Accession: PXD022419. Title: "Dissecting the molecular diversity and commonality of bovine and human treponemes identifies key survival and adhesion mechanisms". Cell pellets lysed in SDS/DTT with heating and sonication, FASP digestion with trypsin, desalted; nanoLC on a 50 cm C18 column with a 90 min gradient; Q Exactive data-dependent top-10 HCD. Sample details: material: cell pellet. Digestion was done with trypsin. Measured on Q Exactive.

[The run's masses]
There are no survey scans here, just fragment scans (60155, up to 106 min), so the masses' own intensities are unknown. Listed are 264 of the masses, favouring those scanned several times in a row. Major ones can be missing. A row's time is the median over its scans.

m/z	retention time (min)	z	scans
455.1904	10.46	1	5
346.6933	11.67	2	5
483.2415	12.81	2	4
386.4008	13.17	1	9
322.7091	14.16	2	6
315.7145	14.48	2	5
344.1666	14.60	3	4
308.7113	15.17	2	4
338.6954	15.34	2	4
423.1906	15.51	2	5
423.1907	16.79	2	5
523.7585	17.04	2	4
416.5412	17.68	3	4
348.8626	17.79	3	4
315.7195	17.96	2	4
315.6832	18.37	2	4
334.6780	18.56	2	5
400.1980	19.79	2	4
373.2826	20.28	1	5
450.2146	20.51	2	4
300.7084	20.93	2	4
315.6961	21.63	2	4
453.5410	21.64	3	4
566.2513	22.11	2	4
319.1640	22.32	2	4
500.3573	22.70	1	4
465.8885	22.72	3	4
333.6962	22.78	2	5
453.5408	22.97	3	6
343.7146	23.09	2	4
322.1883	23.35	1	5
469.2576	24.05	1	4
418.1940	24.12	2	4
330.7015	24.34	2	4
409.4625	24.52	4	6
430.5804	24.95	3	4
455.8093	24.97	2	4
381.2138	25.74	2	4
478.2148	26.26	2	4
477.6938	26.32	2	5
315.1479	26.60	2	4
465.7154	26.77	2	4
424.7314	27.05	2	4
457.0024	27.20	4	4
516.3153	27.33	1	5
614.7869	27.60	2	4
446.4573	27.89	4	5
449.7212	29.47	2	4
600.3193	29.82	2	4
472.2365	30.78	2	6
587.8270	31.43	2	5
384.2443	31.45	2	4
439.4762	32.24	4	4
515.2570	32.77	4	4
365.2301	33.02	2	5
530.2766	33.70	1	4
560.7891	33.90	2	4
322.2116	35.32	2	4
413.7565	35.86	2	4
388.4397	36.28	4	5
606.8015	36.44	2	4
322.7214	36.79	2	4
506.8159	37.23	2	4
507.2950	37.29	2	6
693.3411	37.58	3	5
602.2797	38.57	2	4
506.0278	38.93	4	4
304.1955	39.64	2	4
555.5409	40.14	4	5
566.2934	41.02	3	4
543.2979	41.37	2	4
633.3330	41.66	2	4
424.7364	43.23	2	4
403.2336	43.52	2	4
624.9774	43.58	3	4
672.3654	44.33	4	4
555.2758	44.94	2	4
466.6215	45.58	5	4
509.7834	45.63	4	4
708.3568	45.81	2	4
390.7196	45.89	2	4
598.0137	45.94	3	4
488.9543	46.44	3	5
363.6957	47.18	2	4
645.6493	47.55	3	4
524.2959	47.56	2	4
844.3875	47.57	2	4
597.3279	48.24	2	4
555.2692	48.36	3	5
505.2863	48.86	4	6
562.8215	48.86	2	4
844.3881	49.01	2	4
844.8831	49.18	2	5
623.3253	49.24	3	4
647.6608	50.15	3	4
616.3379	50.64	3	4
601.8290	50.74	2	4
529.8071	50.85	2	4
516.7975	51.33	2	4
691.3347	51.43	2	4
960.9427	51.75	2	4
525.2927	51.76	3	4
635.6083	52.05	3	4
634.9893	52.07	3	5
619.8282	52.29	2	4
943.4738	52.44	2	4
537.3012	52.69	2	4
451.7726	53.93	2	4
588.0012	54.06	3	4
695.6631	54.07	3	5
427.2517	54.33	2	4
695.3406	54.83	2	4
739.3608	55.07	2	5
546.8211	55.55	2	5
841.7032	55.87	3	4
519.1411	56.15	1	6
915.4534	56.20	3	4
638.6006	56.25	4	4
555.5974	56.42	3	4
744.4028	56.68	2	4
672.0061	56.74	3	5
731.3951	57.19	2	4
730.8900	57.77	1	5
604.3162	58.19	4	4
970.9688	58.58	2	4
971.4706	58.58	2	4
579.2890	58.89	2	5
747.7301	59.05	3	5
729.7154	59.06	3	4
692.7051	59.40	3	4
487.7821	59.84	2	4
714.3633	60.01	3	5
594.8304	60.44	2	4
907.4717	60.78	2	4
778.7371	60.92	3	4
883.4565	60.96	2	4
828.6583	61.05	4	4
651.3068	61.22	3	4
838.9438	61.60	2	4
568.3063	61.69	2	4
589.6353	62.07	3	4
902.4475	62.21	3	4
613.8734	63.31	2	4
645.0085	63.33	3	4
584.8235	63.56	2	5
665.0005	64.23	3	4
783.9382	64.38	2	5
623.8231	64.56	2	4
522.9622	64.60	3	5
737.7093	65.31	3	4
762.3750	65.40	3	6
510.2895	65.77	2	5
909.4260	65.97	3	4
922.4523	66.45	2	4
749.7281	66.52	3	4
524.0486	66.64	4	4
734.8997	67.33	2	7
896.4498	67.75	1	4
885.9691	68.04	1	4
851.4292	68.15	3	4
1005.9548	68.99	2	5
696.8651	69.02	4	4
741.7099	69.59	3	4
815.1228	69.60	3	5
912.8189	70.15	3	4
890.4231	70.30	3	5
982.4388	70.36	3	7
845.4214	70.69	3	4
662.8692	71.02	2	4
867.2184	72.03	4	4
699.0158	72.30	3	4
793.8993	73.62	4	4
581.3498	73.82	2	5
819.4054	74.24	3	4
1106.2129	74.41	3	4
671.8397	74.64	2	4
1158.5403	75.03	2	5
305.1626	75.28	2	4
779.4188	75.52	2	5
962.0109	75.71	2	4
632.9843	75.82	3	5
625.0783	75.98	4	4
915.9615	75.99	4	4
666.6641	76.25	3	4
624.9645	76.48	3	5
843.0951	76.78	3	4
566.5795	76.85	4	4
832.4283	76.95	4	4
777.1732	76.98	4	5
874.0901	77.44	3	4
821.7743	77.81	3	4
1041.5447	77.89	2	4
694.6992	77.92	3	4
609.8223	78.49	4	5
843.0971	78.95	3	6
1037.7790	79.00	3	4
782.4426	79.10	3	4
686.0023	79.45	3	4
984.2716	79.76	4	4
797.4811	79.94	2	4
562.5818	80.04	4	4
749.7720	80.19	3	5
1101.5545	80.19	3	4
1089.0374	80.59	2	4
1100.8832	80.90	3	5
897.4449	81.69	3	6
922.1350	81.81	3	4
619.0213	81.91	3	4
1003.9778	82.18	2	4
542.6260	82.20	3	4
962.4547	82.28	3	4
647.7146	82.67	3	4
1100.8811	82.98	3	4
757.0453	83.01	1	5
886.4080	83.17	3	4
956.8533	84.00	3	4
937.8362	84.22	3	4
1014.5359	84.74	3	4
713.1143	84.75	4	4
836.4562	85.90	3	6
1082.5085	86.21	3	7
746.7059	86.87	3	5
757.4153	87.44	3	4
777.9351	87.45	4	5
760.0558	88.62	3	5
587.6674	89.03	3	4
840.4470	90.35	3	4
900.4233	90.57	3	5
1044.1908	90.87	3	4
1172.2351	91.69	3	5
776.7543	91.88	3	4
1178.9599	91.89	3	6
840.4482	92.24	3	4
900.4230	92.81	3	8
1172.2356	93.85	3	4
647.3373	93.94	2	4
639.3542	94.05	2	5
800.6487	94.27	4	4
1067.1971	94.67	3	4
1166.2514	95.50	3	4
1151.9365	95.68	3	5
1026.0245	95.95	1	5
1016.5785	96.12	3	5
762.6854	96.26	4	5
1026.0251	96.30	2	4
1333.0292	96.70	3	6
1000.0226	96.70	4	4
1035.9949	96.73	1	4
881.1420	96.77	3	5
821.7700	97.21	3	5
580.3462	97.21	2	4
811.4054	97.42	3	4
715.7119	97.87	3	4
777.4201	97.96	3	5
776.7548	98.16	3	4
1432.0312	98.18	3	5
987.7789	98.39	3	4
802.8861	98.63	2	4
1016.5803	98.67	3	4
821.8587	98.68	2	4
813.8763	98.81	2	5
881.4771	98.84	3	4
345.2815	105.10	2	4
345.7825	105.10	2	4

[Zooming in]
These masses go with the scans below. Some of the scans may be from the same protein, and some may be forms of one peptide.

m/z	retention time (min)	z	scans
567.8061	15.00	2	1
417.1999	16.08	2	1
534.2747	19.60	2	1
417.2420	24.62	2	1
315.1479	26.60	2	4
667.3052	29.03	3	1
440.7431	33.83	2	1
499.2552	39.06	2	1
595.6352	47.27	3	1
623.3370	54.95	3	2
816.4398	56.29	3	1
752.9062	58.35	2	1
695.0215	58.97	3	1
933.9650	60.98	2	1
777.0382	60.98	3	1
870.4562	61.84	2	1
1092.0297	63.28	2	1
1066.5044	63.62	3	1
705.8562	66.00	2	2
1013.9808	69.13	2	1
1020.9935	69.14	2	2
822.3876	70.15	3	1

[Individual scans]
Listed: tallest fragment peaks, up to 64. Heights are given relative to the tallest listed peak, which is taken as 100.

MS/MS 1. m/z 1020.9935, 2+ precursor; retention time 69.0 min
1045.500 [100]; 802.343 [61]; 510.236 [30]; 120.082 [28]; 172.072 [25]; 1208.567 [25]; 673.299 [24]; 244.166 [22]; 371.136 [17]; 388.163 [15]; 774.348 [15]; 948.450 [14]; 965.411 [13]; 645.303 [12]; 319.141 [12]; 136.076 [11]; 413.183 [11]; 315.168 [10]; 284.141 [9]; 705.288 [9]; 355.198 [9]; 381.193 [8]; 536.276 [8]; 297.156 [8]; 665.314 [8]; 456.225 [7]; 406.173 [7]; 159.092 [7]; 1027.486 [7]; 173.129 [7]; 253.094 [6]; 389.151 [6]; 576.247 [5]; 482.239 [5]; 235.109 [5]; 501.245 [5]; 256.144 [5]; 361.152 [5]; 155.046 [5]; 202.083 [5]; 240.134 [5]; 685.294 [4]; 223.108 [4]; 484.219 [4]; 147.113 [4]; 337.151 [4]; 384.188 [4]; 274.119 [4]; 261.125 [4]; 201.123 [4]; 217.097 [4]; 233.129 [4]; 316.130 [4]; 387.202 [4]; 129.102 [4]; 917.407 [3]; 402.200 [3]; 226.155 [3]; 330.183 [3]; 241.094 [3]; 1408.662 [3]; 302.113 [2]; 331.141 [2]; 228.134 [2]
Sequence: GNFSINSIYPPWEYEPK 99%
Protein: Cytosol non-specific dipeptidase (pepD, A0A0B7GWJ3, Treponema phagedenis)
Peaks accounted for: imm. F (120.082), y1-H2O (129.102), imm. Y (136.076), y1 (147.113), b2-NH3 (155.046), imm. W (159.092), b2 (172.072), int. SI-CO (173.129), int. SI (201.123), int. NS (202.083), int. FS-H2O (217.097), y2-H2O (226.155), int. IN (228.134), int. YP-CO (233.129), int. FS (235.109), y2 (244.166), int. PW-CO (256.144), int. YP (261.125), int. PW (284.141), int. SIN-H2O (297.156), b3-NH3 (302.113), int. SIN (315.168), int. WE (316.130), b3 (319.141), y3-H2O (355.198), int. PPW (381.193), b4-H2O (388.163), b4-NH3 (389.151), int. SINS (402.200), b4 (406.173), int. PWE (413.183), b5-H2O (501.245), int. PPWE (510.236), y4 (536.276), int. PWEY (576.247), y5 (665.314), int. PPWEY (673.299), int. PWEYE (705.288), int. PPWEYE (802.343), y7 (948.450), y8-H2O (1027.486), y8 (1045.500), y9 (1208.567)

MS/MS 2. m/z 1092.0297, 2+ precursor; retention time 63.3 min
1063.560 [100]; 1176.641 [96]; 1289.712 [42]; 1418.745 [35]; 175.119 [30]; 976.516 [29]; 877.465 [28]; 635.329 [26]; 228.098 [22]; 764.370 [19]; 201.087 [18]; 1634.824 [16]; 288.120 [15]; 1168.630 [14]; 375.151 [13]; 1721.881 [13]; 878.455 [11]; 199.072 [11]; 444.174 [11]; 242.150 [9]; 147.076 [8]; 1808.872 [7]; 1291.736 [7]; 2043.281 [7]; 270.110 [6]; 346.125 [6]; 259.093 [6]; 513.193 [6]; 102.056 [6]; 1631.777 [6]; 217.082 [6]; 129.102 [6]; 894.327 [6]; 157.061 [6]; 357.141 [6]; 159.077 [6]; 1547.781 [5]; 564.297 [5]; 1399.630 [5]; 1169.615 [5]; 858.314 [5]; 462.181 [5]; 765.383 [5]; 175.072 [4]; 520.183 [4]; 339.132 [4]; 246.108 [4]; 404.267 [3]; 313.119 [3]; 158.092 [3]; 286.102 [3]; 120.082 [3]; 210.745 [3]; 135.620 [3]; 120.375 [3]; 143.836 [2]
Sequence: SSAESSSEEILSVIEAC[Carbamidomethyl]TKR 99%
Protein: Cytosol non-specific dipeptidase (pepD, A0A0B7GWJ3, Treponema phagedenis)
Peaks accounted for: imm. E (102.056), a2 (147.076), b2-H2O (157.061), y1-NH3 (158.092), int. SA (159.077), b2 (175.072), y1 (175.119), int. ES-H2O (199.072), int. AE (201.087), int. ES (217.082), b3-H2O (228.098), b3 (246.108), int. EE (259.093), int. SAE-H2O (270.110), int. SAE (288.120), int. SEE (346.125), b4-H2O (357.141), b4 (375.151), y3 (404.267), b5-H2O (444.174), b5 (462.181), y4 (564.297), y5 (635.329), y6 (764.370), y7 (877.465), b9 (894.327), y8 (976.516), y9 (1063.560), y10 (1176.641), y11 (1289.712), y12 (1418.745), y13 (1547.781), y14 (1634.824), y15 (1721.881), y16 (1808.872)

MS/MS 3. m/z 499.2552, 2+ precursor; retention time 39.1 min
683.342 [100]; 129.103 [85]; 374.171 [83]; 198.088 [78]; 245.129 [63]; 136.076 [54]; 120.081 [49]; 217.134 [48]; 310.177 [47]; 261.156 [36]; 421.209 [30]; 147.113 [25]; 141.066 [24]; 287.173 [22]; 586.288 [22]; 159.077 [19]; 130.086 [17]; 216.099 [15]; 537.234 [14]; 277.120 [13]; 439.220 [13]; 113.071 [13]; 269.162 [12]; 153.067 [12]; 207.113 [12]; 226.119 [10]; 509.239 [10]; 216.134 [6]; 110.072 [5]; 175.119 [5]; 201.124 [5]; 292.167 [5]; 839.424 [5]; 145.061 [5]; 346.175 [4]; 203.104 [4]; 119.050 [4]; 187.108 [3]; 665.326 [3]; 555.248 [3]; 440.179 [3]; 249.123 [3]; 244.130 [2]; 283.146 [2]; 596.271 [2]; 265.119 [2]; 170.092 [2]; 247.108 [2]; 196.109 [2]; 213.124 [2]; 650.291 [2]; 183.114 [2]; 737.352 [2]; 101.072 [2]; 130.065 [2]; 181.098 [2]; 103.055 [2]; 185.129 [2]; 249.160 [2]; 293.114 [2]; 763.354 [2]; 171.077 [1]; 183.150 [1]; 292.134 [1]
Sequence: ASGVPFEYK 99%
Protein: ABC transporter permease (FUT82_12475, A0AAE6M8B2, Treponema phagedenis)
Peaks accounted for: imm. F (120.081), y1-H2O (129.103), y1-NH3 (130.086), imm. Y (136.076), b2-H2O (141.066), int. SG (145.061), y1 (147.113), b2 (159.077), b3-H2O (198.088), b3 (216.099), int. PF-CO (217.134), int. SGV-H2O (226.119), int. SGV (244.130), int. PF (245.129), int. FE-CO (249.123), int. EY-CO (265.119), int. FE (277.120), y2-H2O (292.167), int. EY (293.114), y2 (310.177), int. PFE (374.171), y3-H2O (421.209), y3 (439.220), int. PFEY (537.234), y4 (586.288), y5-H2O (665.326), y5 (683.342), y7 (839.424)

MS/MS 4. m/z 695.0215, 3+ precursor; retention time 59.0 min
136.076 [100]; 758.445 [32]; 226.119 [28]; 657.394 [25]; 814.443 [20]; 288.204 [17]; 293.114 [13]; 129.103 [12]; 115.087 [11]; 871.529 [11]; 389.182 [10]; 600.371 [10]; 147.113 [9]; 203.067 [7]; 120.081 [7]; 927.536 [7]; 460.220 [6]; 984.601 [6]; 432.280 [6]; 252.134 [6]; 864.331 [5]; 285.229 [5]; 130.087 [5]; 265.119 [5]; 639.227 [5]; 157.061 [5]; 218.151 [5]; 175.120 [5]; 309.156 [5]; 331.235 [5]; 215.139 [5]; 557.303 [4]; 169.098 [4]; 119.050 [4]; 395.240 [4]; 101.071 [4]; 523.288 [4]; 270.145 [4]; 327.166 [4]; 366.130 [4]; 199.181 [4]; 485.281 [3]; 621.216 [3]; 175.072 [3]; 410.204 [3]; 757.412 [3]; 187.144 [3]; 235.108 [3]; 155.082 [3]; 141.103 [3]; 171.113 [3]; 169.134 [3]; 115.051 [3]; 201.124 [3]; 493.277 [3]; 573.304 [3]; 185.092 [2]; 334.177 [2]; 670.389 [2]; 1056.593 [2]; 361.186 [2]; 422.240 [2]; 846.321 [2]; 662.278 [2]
Sequence: SDYEGSPQYALITGPATLAK as its M+1 isotope 90%
Protein: Major surface protein (FUT82_13720, A0AAE6IVI7, Treponema phagedenis)
Peaks accounted for: imm. Q (101.071), y1-H2O (129.103), y1-NH3 (130.087), imm. Y (136.076), int. PA-CO (141.103), y1 (147.113), int. GP (155.082), int. PA (169.098), a2 (175.072), int. SP (185.092), int. IT-CO (187.144), y2-NH3 (201.124), b2 (203.067), int. IT (215.139), y2 (218.151), int. PQ (226.119), int. YA (235.108), int. PAT-H2O (252.134), int. YE-CO (265.119), int. PAT (270.145), int. YE (293.114), int. TGPA (327.166), y3 (331.235), b3 (366.130), int. PQY (389.182), y4 (432.280), int. PQYA (460.220), int. PQYAL (573.304), y6 (600.371), b6-H2O (621.216), b6 (639.227), y7 (657.394), y15-NH3²⁺ (757.412), y8 (758.445), b8-H2O (846.321), b8 (864.331), y9 (871.529), y10 (984.601)

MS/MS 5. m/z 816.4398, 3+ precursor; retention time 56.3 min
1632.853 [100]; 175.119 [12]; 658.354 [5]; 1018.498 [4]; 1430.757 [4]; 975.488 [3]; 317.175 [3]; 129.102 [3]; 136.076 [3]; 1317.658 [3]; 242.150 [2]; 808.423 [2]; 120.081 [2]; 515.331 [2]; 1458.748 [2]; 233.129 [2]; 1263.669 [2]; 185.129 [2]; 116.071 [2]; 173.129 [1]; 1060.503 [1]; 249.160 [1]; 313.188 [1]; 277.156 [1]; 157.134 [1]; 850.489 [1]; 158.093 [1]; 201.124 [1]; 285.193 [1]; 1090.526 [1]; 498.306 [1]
Sequence: TSLNNGVLEQKDGQLQFTLSVR 60%
Protein: Cytosol non-specific dipeptidase (pepD, A0A0B7GWJ3, Treponema phagedenis), if the peptide is right
Peaks accounted for: imm. F (120.081), y1-NH3 (158.093), y1 (175.119), y7 (850.489), y11 (1263.669)

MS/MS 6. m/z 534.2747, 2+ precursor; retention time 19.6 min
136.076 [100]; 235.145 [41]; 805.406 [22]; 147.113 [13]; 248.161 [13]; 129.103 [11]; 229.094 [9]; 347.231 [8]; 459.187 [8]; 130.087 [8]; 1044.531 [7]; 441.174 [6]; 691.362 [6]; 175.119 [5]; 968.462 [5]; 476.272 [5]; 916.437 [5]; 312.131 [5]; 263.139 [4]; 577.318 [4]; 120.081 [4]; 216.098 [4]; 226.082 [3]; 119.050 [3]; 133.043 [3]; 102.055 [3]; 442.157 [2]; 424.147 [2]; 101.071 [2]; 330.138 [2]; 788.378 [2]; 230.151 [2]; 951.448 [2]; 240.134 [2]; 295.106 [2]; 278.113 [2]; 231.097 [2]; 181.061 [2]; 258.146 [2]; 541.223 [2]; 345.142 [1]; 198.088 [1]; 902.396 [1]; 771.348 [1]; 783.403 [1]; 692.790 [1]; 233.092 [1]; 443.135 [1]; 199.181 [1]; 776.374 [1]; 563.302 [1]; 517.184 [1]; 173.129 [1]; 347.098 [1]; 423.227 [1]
Sequence: VYNNTEVTK 99%
Protein: Pyridine nucleotide-disulfide oxidoreductase (FUT82_17000, A0A0B7GSM5, Treponema phagedenis)
Peaks accounted for: imm. E (102.055), y1-H2O (129.103), y1-NH3 (130.087), imm. Y (136.076), y1 (147.113), int. NT-H2O (198.088), int. NT (216.098), int. NN (229.094), y2-H2O (230.151), int. TE (231.097), a2 (235.145), y2 (248.161), b2 (263.139), int. YN (278.113), int. NTE (345.142), y3 (347.231), int. NNTE (459.187), y4 (476.272), y5 (577.318), y6 (691.362), y7-NH3 (788.378), y7 (805.406), y8-NH3 (951.448), y8 (968.462)

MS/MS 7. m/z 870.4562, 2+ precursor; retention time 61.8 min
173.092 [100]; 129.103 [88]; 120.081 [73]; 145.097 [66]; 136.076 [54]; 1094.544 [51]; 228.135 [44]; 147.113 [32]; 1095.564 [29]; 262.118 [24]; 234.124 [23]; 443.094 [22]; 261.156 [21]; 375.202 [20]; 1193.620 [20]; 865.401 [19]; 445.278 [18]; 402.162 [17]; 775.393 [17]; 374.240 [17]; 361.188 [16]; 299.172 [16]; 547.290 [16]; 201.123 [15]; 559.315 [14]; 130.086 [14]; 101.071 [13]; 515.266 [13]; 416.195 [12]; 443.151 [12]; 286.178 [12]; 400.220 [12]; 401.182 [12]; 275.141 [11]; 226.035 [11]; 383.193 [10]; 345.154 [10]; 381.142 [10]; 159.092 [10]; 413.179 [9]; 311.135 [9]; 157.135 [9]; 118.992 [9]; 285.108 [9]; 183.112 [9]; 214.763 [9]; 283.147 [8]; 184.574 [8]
Sequence: TAINFVGYVSENALNK 99%
Protein: Pyridine nucleotide-disulfide oxidoreductase (FUT82_17000, A0A0B7GSM5, Treponema phagedenis)
Peaks accounted for: imm. F (120.081), y1-H2O (129.103), y1-NH3 (130.086), imm. Y (136.076), a2 (145.097), y1 (147.113), b2 (173.092), int. IN (228.135), int. NF-CO (234.124), y2 (261.156), int. NF (262.118), b3 (286.178), int. AIN (299.172), int. NFV (361.188), y3 (374.240), int. INF (375.202), b4-NH3 (383.193), b4 (400.220), int. SENA (402.162), y4 (445.278), b5 (547.290), y5 (559.315), y7 (775.393), y10 (1094.544), y11 (1193.620)

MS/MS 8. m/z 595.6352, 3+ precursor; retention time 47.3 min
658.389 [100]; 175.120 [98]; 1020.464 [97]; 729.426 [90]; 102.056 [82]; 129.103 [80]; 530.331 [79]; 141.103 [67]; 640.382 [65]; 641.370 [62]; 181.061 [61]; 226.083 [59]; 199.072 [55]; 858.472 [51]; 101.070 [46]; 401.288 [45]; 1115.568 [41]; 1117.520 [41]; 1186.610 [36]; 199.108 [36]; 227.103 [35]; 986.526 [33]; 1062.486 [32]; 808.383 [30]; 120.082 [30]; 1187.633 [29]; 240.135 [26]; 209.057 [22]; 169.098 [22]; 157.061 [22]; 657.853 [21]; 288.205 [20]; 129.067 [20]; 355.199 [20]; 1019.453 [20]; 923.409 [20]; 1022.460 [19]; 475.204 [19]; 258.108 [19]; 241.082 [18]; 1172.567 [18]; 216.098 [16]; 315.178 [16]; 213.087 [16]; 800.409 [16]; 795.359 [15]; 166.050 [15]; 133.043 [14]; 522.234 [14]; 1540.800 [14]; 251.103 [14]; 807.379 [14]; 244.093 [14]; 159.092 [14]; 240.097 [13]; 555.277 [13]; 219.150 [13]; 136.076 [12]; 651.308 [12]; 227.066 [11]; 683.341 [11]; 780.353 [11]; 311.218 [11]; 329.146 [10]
Sequence: ENPEKAEQEAQELLR as its M+1 isotope 90%
Protein: Arginine--tRNA ligase (argS, A0AAE6IVN8, Treponema phagedenis)
Peaks accounted for: imm. Q (101.070), a1 (102.056), y1 (175.120), int. PE-CO (199.108), a2 (216.098), b2-H2O (226.083), b2-NH3 (227.066), int. PE (227.103), int. EQ-H2O (240.097), b2 (244.093), int. EQ (258.108), y2 (288.205), int. AEQ (329.146), int. PEK (355.199), y3 (401.288), y4 (530.331), int. PEKAE (555.277), y5-H2O (640.382), y5-NH3 (641.370), b6-H2O (651.308), y11²⁺ (657.853), y5 (658.389), int. PEKAEQ (683.341), y6 (729.426), b7-H2O (780.353), y7 (858.472), y8 (986.526), y9 (1115.568), y10 (1186.610), y13 (1540.800)

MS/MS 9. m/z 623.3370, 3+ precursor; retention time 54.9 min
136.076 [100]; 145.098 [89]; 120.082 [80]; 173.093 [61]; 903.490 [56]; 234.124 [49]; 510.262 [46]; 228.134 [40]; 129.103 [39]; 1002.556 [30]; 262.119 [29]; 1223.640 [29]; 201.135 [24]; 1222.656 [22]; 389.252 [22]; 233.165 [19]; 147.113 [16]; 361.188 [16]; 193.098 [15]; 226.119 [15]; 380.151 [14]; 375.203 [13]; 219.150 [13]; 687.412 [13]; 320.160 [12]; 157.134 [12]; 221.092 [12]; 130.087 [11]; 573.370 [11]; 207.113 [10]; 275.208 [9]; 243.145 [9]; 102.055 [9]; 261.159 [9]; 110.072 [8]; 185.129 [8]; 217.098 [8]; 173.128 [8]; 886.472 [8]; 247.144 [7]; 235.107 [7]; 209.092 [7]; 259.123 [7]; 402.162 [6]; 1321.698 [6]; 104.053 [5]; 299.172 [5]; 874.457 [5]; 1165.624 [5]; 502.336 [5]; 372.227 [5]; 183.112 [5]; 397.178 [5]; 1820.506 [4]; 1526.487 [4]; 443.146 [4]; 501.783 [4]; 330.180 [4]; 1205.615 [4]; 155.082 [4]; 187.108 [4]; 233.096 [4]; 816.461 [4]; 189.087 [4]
Relative to scan 7, this peptide measures about 128.09 Da heavier. The peaks in common include that scan's b2 and y1. Moved by the same mass: scan 7's y2 to 389.252 (y3 here), y3 to 502.336 (y4 here), y4 to 573.370 (y5 here), y5 to 687.412 (y6 here), y7 to 903.490 (y8 here).
Sequence: TAINFVGYVSENALNKK 99%
Protein: Pyridine nucleotide-disulfide oxidoreductase (FUT82_17000, A0A0B7GSM5, Treponema phagedenis)
Peaks accounted for: imm. E (102.055), imm. F (120.082), y1-H2O (129.103), y1-NH3 (130.087), imm. Y (136.076), a2 (145.098), y1 (147.113), b2-H2O (155.082), int. AI-CO (157.134), b2 (173.093), int. AI (185.129), int. VS (187.108), int. GY-CO (193.098), int. FV-CO (219.150), int. GY (221.092), int. IN (228.134), int. NF-CO (234.124), int. NK (243.145), int. FV (247.144), int. NF (262.119), y2 (275.208), int. AIN (299.172), int. VGY (320.160), int. NFV (361.188), y3-NH3 (372.227), int. INF (375.203), y3 (389.252), int. SENA (402.162), y9²⁺ (501.783), y4 (502.336), y5 (573.370), y6 (687.412), y7 (816.461), y8-NH3 (886.472), y8 (903.490), y9 (1002.556), y10 (1165.624), y11-NH3 (1205.615), y11 (1222.656)

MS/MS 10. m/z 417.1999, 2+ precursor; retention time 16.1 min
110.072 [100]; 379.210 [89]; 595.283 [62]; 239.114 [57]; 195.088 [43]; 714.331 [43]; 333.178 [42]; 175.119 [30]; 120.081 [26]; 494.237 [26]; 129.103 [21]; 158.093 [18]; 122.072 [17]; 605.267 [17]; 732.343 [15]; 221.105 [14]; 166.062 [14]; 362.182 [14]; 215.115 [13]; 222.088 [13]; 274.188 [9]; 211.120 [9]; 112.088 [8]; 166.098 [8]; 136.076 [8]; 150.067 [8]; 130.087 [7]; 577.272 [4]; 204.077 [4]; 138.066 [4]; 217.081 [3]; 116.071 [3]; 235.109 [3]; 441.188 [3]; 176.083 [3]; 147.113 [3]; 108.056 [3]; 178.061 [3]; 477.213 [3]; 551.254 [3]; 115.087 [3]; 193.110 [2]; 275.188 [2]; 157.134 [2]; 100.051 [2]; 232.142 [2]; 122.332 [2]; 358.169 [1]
Sequence: THTDFGR 99%
Protein: ABC transporter permease (FUT82_12475, A0AAE6M8B2, Treponema phagedenis)
Peaks accounted for: imm. H (110.072), imm. R-NH3 (112.088), imm. F (120.081), y1-NH3 (158.093), y1 (175.119), a2 (211.120), y2-NH3 (215.115), int. TD (217.081), b2-H2O (221.105), y2 (232.142), b2 (239.114), y3-NH3 (362.182), y3 (379.210), y4-NH3 (477.213), y4 (494.237), y5-H2O (577.272), y5 (595.283), y6-H2O (714.331), y6 (732.343)

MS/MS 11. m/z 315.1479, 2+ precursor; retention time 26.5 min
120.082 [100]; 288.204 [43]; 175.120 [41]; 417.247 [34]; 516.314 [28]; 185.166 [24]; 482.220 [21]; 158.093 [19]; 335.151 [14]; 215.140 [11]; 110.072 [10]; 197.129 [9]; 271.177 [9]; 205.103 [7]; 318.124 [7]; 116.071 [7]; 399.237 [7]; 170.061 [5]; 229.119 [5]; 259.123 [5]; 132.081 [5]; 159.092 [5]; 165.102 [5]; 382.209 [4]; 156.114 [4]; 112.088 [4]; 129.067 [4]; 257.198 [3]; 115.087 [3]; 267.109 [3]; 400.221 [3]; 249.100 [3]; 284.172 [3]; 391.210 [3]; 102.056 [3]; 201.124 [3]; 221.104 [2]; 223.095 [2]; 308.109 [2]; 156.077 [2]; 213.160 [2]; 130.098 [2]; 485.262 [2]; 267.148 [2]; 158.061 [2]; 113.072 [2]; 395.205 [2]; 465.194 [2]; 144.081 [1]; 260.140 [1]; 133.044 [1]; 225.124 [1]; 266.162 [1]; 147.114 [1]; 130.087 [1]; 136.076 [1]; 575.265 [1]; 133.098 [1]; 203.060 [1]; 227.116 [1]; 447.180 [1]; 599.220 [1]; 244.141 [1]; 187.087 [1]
Sequence: no confident match

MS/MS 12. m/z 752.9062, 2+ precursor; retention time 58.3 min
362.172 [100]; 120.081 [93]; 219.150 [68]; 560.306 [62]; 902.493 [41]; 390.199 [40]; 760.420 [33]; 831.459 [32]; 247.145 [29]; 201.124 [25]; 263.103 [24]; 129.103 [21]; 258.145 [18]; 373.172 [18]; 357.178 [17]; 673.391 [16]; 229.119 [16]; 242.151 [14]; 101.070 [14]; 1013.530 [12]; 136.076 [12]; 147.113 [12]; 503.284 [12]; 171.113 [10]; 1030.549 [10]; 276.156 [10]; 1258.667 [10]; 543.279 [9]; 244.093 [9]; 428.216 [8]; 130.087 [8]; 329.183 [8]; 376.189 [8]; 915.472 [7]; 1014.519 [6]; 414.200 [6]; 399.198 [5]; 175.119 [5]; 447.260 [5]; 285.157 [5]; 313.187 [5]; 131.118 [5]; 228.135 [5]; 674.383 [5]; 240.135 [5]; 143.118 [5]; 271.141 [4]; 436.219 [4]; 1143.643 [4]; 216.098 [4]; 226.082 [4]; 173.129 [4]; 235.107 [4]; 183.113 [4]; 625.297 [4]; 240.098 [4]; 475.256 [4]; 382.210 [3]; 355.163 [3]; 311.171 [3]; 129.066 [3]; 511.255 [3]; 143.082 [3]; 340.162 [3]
Sequence: VFDLQAASIGLNEK 99%
Protein: Pyridine nucleotide-disulfide oxidoreductase (FUT82_17000, A0A0B7GSM5, Treponema phagedenis)
Peaks accounted for: imm. Q (101.070), imm. F (120.081), y1-H2O (129.103), y1-NH3 (130.087), int. AA (143.082), int. IG-CO (143.118), y1 (147.113), int. IG (171.113), int. SI-CO (173.129), int. SI-H2O (183.113), int. SI (201.124), int. NE-CO (216.098), a2 (219.150), int. NE-H2O (226.082), int. LN (228.135), int. DL (229.119), int. FD-CO (235.107), int. LQ (242.151), int. NE (244.093), b2 (247.145), y2-H2O (258.145), int. FD (263.103), int. QAA (271.141), y2 (276.156), int. GLN (285.157), int. LQA (313.187), int. ASIG (329.183), int. DLQ (357.178), b3 (362.172), y3-NH3 (373.172), int. FDL (376.189), y3 (390.199), int. GLNE (414.200), int. DLQA (428.216), a4 (447.260), b4 (475.256), y4 (503.284), y5-NH3 (543.279), y5 (560.306), y6 (673.391), y7 (760.420), y8 (831.459), y9 (902.493), y10-NH3 (1013.530), y10 (1030.549), y11 (1143.643), y12 (1258.667)

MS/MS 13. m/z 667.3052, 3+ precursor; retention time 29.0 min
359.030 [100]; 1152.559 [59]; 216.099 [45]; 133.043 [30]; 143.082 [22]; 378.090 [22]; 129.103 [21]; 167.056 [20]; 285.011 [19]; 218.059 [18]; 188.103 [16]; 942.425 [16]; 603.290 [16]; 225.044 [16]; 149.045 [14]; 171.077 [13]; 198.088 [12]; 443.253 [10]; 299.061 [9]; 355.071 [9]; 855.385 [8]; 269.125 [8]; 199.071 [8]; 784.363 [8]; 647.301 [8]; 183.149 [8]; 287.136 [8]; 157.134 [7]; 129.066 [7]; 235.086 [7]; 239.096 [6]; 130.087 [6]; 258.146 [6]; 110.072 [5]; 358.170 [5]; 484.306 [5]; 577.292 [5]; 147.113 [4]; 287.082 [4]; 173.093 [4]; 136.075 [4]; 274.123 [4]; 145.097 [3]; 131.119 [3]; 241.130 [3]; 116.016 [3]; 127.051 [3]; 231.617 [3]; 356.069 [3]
Sequence: NTAAIC[Carbamidomethyl]GC[Carbamidomethyl]PLSAHNQEEK 99%
Protein: Pyridine nucleotide-disulfide oxidoreductase (FUT82_17000, A0A0B7GSM5, Treponema phagedenis)
Peaks accounted for: imm. H (110.072), y1-H2O (129.103), y1-NH3 (130.087), imm. C(cam) (133.043), y1 (147.113), a2 (188.103), b2-H2O (198.088), b2-NH3 (199.071), b2 (216.099), y2-H2O (258.146), b3-H2O (269.125), b3 (287.136), b4 (358.170), int. C[Carbamidomethyl]GC[Carbamidomethyl] (378.090), y5 (647.301), y6 (784.363), y7 (855.385), y8 (942.425), y10 (1152.559)

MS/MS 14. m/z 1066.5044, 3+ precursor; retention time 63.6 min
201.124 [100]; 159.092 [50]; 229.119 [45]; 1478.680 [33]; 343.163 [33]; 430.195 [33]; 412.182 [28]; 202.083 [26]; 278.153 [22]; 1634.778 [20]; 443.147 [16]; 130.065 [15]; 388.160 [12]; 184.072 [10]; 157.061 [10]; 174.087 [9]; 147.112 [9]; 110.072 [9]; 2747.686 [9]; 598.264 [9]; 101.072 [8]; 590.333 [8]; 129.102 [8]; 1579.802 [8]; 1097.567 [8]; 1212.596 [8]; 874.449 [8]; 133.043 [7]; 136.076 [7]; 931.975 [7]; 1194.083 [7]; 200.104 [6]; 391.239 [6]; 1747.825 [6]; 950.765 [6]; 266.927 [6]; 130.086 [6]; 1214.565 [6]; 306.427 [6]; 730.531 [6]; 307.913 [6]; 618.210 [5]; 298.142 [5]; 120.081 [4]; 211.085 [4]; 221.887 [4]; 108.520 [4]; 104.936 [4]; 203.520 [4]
Sequence: DINSWC[Carbamidomethyl]STTGNTLIGVHEDSGVYTAQIMK 90%
Protein: Pyridine nucleotide-disulfide oxidoreductase (FUT82_17000, A0A0B7GSM5, Treponema phagedenis)
Peaks accounted for: imm. Q (101.072), imm. H (110.072), y1-H2O (129.102), y1-NH3 (130.086), imm. C(cam) (133.043), imm. Y (136.076), y1 (147.112), imm. W (159.092), int. NS-CO (174.087), int. NS-H2O (184.072), int. AQ (200.104), a2 (201.124), int. NS (202.083), b2 (229.119), y2 (278.153), b3 (343.163), int. NSW (388.160), y3 (391.239), b4-H2O (412.182), b4 (430.195), y5 (590.333), b5-H2O (598.264), y16²⁺ (874.449), y10 (1097.567), y11 (1212.596), y13 (1478.680), y15 (1634.778)

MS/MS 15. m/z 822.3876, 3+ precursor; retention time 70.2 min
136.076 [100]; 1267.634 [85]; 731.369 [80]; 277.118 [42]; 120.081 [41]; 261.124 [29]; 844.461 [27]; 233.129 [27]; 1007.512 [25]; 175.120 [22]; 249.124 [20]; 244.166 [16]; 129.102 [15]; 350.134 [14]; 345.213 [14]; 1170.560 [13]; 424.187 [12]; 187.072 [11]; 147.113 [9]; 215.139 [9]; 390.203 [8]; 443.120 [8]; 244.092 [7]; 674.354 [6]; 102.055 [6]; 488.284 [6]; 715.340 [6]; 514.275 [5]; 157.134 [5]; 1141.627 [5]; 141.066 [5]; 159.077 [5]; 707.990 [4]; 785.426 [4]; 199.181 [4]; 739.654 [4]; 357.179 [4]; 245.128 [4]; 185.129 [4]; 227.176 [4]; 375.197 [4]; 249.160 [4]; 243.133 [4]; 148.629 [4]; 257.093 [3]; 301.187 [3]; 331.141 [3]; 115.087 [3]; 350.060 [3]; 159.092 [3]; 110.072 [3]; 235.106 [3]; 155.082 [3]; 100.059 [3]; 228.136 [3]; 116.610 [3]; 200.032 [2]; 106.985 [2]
Sequence: GEYVSFANC[Carbamidomethyl]GLPYYIGGEIAER 99%
Protein: Pyridine nucleotide-disulfide oxidoreductase (FUT82_17000, A0A0B7GSM5, Treponema phagedenis)
Peaks accounted for: imm. E (102.055), imm. F (120.081), imm. Y (136.076), int. IA-CO (157.134), a2 (159.077), y1 (175.120), int. IA (185.129), b2 (187.072), int. EI-CO (215.139), int. IGG (228.136), int. PY-CO (233.129), int. EI (243.133), int. GGE (244.092), int. PY (261.124), int. C[Carbamidomethyl]GL (331.141), b3 (350.134), y7-H2O²⁺ (357.179), y3 (375.197), int. PYY (424.187), y4 (488.284), y6 (674.354), y7 (731.369), y8 (844.461), y9 (1007.512), y10 (1170.560), y11 (1267.634)

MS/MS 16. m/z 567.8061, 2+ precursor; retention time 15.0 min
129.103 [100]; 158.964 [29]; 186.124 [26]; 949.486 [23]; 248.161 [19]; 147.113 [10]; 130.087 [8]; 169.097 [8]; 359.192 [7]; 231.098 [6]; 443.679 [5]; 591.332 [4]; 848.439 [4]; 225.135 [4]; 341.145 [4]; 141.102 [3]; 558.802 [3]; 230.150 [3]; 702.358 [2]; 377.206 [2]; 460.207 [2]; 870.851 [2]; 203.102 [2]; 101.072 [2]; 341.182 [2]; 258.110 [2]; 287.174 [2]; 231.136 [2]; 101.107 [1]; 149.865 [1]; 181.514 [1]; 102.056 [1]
Sequence: GKTEQTLETK 99%
Protein: Pyridine nucleotide-disulfide oxidoreductase (FUT82_17000, A0A0B7GSM5, Treponema phagedenis)
Peaks accounted for: imm. Q (101.072), imm. K (101.107), imm. E (102.056), y1-H2O (129.103), y1-NH3 (130.087), y1 (147.113), b2-NH3 (169.097), b2 (186.124), int. TE-CO (203.102), y2-H2O (230.150), int. TE (231.098), y2-NH3 (231.136), y2 (248.161), int. EQ (258.110), b3 (287.174), y3-H2O (359.192), y3 (377.206), int. TEQT (460.207), precursor-H2O²⁺ (558.802), y5 (591.332), y6-NH3 (702.358), y7 (848.439), y8 (949.486)

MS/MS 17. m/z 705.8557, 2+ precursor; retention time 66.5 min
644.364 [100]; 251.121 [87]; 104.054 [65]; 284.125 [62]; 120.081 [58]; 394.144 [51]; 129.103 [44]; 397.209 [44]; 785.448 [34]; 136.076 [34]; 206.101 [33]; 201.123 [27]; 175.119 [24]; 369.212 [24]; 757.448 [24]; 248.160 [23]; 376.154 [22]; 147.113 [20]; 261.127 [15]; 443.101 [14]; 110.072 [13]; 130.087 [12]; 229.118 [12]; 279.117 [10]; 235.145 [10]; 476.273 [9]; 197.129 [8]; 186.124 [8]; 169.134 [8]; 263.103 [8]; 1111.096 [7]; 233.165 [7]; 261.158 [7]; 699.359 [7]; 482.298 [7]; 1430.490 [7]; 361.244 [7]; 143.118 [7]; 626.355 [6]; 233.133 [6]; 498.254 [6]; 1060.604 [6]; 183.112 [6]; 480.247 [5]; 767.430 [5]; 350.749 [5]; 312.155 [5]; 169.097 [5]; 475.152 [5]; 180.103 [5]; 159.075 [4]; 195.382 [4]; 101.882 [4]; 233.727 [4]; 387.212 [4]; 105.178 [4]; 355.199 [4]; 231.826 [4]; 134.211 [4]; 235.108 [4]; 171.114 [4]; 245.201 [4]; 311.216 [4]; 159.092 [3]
Sequence: MFDIM[Oxidation]LPADITK 99%
Protein: Pyridine nucleotide-disulfide oxidoreductase (FUT82_17000, A0A0B7GSM5, Treponema phagedenis)
Peaks accounted for: imm. M (104.054), imm. F (120.081), y1-H2O (129.103), y1-NH3 (130.087), y1 (147.113), int. PA (169.097), int. DI-CO (201.123), int. DI (229.118), int. IM[Oxidation]-CO (233.133), int. FD-CO (235.108), y2 (248.160), a2 (251.121), int. IM[Oxidation] (261.127), int. FD (263.103), b2 (279.117), int. PAD (284.125), y3 (361.244), int. DIM[Oxidation] (376.154), b3 (394.144), int. LPAD (397.209), y4 (476.273), int. PADIT (498.254), y6-H2O (626.355), y6 (644.364), y7 (757.448)

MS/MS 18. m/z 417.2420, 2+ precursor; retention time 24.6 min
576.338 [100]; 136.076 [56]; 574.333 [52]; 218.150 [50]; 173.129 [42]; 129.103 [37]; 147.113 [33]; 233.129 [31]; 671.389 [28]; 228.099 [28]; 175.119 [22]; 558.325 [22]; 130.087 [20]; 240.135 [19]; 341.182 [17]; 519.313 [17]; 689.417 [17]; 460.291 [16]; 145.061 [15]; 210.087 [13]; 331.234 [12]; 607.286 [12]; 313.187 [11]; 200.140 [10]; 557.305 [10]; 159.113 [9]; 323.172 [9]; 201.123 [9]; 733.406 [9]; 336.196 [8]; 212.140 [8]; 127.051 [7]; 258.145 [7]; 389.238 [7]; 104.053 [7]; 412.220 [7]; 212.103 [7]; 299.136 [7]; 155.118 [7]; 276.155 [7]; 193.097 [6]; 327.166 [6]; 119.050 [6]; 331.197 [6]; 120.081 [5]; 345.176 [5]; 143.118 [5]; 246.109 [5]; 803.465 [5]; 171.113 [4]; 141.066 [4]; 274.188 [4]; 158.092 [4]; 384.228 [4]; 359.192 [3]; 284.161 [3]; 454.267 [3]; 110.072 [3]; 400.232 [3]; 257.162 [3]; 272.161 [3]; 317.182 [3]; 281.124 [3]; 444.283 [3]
Sequence: GSLGTSIAK 99%
Protein: Pyridine nucleotide-disulfide oxidoreductase (FUT82_17000, A0A0B7GSM5, Treponema phagedenis)
Peaks accounted for: b2-H2O (127.051), y1-H2O (129.103), y1-NH3 (130.087), b2 (145.061), y1 (147.113), y2-H2O (200.140), y2-NH3 (201.123), y2 (218.150), int. GTS-H2O (228.099), b3-H2O (240.135), int. GTS (246.109), b3 (258.145), int. LGT (272.161), y3 (331.234), int. SLGT (359.192), y5 (519.313), y6-H2O (558.325), y6 (576.338), y7 (689.417)

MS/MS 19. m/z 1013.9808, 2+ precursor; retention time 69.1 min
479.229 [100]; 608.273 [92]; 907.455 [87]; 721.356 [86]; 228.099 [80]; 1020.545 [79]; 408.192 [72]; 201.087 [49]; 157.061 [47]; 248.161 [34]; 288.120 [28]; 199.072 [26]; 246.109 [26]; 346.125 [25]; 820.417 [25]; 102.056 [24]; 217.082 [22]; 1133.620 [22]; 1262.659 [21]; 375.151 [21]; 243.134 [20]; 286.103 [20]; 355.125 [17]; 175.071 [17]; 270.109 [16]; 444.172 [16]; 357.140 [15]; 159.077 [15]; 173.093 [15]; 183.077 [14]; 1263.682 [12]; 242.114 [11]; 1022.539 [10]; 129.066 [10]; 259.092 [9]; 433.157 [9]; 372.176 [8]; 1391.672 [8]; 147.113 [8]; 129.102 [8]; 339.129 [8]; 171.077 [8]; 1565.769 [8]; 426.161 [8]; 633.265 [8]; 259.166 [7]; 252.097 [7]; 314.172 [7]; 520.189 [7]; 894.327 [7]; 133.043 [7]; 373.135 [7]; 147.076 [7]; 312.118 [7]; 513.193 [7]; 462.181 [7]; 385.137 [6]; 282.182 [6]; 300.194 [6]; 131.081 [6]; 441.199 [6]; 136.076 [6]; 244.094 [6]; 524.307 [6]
Compared with scan 2, the neutral mass is about 156.10 Da lighter. Shared peaks include that scan's b2, b3, b4, b5 and b9. Moved by the same mass: scan 2's y3 to 248.161 (y2 here), y4 to 408.192 (y3 here), y5 to 479.229 (y4 here), y6 to 608.273 (y5 here), y7 to 721.356 (y6 here).
Sequence: SSAESSSEEILSVIEAC[Carbamidomethyl]TK 99%
Protein: Cytosol non-specific dipeptidase (pepD, A0A0B7GWJ3, Treponema phagedenis)
Peaks accounted for: imm. E (102.056), y1-H2O (129.102), int. SA-CO (131.081), imm. C(cam) (133.043), a2 (147.076), y1 (147.113), b2-H2O (157.061), int. SA (159.077), int. AE-CO (173.093), b2 (175.071), int. AE-H2O (183.077), int. ES-H2O (199.072), int. AE (201.087), int. ES (217.082), b3-H2O (228.099), int. EI (243.134), b3 (246.109), y2 (248.161), int. EE (259.092), int. SAE-H2O (270.109), int. LSV-H2O (282.182), int. SAE (288.120), int. LSV (300.194), int. IEA (314.172), int. SEE (346.125), b4-H2O (357.140), int. EEI (372.176), b4 (375.151), y3 (408.192), int. SSEE (433.157), b5-H2O (444.172), b5 (462.181), y4 (479.229), y5 (608.273), y6 (721.356), y7 (820.417), b9 (894.327), y8 (907.455), y9 (1020.545), y10 (1133.620), y11 (1262.659), y14 (1565.769)

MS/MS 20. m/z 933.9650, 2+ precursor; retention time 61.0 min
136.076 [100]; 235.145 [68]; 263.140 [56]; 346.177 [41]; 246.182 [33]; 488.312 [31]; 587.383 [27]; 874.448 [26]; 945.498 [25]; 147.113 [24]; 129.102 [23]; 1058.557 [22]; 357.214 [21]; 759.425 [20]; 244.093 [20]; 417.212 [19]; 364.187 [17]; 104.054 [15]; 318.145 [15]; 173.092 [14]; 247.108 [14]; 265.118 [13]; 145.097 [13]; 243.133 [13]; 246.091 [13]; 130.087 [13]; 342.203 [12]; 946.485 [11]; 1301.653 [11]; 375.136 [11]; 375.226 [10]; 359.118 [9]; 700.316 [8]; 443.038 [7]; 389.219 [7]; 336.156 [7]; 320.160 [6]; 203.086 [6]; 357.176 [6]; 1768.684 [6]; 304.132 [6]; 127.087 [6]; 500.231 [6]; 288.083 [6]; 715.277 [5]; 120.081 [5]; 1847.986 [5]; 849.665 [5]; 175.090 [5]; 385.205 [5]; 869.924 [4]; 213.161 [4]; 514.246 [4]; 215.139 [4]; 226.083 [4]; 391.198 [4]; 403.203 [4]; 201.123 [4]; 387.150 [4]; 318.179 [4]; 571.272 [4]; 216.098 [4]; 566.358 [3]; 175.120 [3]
Sequence: VYTAMNELADGDVLEVK 99%
Protein: Pyridine nucleotide-disulfide oxidoreductase (FUT82_17000, A0A0B7GSM5, Treponema phagedenis)
Peaks accounted for: imm. M (104.054), y1-H2O (129.102), y1-NH3 (130.087), imm. Y (136.076), int. TA-CO (145.097), y1 (147.113), int. TA (173.092), int. AM-CO (175.090), int. AM (203.086), int. VL (213.161), int. EL-CO (215.139), int. NE-CO (216.098), int. NE-H2O (226.083), a2 (235.145), int. EL (243.133), int. NE (244.093), int. MN (246.091), y2 (246.182), int. YT-H2O (247.108), b2 (263.140), int. YT (265.118), int. DGD (288.083), int. TAM (304.132), int. YTA-H2O (318.145), int. YTA (336.156), int. VLE (342.203), b3-H2O (346.177), int. NEL (357.176), y3-H2O (357.214), int. ADGD (359.118), b3 (364.187), int. MNE (375.136), y3 (375.226), int. DGDV (387.150), b4-H2O (417.212), y4 (488.312), y5 (587.383), y7 (759.425), y8 (874.448), y9 (945.498), y10 (1058.557), y12 (1301.653)

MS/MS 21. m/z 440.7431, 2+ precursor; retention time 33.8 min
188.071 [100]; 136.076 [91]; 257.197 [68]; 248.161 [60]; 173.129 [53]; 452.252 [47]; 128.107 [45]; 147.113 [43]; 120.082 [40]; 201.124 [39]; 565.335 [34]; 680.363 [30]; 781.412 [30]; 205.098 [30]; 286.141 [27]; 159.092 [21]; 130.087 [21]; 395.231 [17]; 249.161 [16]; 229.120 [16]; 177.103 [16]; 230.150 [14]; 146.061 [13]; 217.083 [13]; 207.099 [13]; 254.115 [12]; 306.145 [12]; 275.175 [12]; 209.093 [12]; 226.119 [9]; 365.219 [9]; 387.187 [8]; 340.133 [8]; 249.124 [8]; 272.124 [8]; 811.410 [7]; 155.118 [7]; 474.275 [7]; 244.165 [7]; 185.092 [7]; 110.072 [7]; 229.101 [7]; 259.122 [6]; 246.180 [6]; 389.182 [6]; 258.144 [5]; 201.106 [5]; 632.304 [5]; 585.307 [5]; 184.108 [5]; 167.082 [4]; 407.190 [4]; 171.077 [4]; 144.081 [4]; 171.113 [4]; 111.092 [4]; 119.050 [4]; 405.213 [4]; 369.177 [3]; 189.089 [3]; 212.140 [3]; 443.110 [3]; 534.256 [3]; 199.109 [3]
Sequence: VTDIGFTK 99%
Protein: Pyridine nucleotide-disulfide oxidoreductase (FUT82_17000, A0A0B7GSM5, Treponema phagedenis)
Peaks accounted for: imm. F (120.082), y1-NH3 (130.087), y1 (147.113), a2 (173.129), b2 (201.124), y2-H2O (230.150), y2 (248.161), int. DIG (286.141), int. GFT (306.145), int. TDIG (387.187), y3 (395.231), y4 (452.252), y5 (565.335), y6 (680.363), y7 (781.412)

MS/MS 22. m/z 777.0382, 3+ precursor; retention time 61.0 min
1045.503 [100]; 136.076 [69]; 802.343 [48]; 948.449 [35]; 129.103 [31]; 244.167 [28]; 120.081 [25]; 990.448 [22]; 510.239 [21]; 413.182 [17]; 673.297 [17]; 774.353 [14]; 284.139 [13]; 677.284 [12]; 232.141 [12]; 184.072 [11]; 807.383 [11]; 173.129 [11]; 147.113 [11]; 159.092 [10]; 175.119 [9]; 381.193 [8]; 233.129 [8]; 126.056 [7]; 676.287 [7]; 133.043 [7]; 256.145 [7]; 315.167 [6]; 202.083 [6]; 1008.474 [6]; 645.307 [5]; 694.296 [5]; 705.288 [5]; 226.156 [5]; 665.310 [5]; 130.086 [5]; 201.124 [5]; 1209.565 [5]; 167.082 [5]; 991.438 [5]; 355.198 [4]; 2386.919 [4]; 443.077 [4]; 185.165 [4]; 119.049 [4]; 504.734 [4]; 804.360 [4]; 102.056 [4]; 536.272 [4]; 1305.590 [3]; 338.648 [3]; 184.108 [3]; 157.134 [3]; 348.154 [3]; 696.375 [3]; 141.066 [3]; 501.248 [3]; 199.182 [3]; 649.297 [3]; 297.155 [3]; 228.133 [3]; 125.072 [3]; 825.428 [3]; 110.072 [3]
Relative to scan 1, this peptide measures about 288.12 Da heavier. Shared peaks include scan 1's y1, y2, y4, y5, y7 and y8. Shifted by that mass: scan 1's b4 to 694.296 (b6 here).
Sequence: C[Carbamidomethyl]KGNFSINSIYPPWEYEPK 99%
Protein: Cytosol non-specific dipeptidase (pepD, A0A0B7GWJ3, Treponema phagedenis)
Peaks accounted for: imm. E (102.056), imm. F (120.081), y1-H2O (129.103), y1-NH3 (130.086), a1 (133.043), imm. Y (136.076), y1 (147.113), imm. W (159.092), int. SI-CO (173.129), int. NS-H2O (184.072), int. SI (201.124), int. NS (202.083), y2-H2O (226.156), int. IN (228.133), y2 (244.167), int. PW-CO (256.145), int. PW (284.139), int. SIN-H2O (297.155), int. SIN (315.167), b6-H2O²⁺ (338.648), y3-H2O (355.198), int. PPW (381.193), int. PWE (413.182), b9²⁺ (504.734), int. PPWE (510.239), y4 (536.272), y5 (665.310), int. PPWEY (673.297), b6-H2O (676.287), b6 (694.296), int. PWEYE (705.288), int. PPWEYE (802.343), b7 (807.383), y7 (948.449), b9-H2O (990.448), b9-NH3 (991.438), y8 (1045.503)

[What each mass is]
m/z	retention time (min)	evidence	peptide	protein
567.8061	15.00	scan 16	GKTEQTLETK	Pyridine nucleotide-disulfide oxidoreductase (A0A0B7GSM5)
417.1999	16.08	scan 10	THTDFGR	ABC transporter permease (A0AAE6M8B2)
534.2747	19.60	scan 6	VYNNTEVTK	Pyridine nucleotide-disulfide oxidoreductase (A0A0B7GSM5)
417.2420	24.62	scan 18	GSLGTSIAK	Pyridine nucleotide-disulfide oxidoreductase (A0A0B7GSM5)
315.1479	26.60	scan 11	no label	-
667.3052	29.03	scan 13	NTAAIC[Carbamidomethyl]GC[Carbamidomethyl]PLSAHNQEEK	Pyridine nucleotide-disulfide oxidoreductase (A0A0B7GSM5)
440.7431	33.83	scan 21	VTDIGFTK	Pyridine nucleotide-disulfide oxidoreductase (A0A0B7GSM5)
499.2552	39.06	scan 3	ASGVPFEYK	ABC transporter permease (A0AAE6M8B2)
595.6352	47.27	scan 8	ENPEKAEQEAQELLR as its M+1 isotope	argS
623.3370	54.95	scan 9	TAINFVGYVSENALNKK	Pyridine nucleotide-disulfide oxidoreductase (A0A0B7GSM5)
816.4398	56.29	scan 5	TSLNNGVLEQKDGQLQFTLSVR (uncertain)	pepD, if the peptide is right
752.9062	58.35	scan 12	VFDLQAASIGLNEK	Pyridine nucleotide-disulfide oxidoreductase (A0A0B7GSM5)
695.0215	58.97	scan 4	SDYEGSPQYALITGPATLAK as its M+1 isotope	Major surface protein (A0AAE6IVI7)
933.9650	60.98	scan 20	VYTAMNELADGDVLEVK	Pyridine nucleotide-disulfide oxidoreductase (A0A0B7GSM5)
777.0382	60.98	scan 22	C[Carbamidomethyl]KGNFSINSIYPPWEYEPK	pepD
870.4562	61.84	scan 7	TAINFVGYVSENALNK	Pyridine nucleotide-disulfide oxidoreductase (A0A0B7GSM5)
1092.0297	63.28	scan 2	SSAESSSEEILSVIEAC[Carbamidomethyl]TKR	pepD
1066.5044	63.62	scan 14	DINSWC[Carbamidomethyl]STTGNTLIGVHEDSGVYTAQIMK	Pyridine nucleotide-disulfide oxidoreductase (A0A0B7GSM5)
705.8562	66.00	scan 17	MFDIM[Oxidation]LPADITK	Pyridine nucleotide-disulfide oxidoreductase (A0A0B7GSM5)
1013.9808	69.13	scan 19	SSAESSSEEILSVIEAC[Carbamidomethyl]TK	pepD
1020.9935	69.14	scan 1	GNFSINSIYPPWEYEPK	pepD
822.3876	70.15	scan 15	GEYVSFANC[Carbamidomethyl]GLPYYIGGEIAER	Pyridine nucleotide-disulfide oxidoreductase (A0A0B7GSM5)

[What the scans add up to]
- Scans 1, 2, 19 and 22: 4 peptides of Cytosol non-specific dipeptidase (pepD, A0A0B7GWJ3, Treponema phagedenis). These scans cover residues 362-400 of its 479 residues. Scan 5 may belong here too.
- Scans 3 and 10: 2 peptides of ABC transporter permease (FUT82_12475, A0AAE6M8B2, Treponema phagedenis). These scans cover residues 140-146 and 306-314 of its 316 residues.
- Scans 6, 7, 9, 12, 13, 14, 15, 16, 17, 18, 20 and 21: 12 peptides of Pyridine nucleotide-disulfide oxidoreductase (FUT82_17000, A0A0B7GSM5, Treponema phagedenis). These scans cover residues 34-55, 74-82, 322-344, 429-445, 544-561, 587-650 and 713-724 of its 808 residues.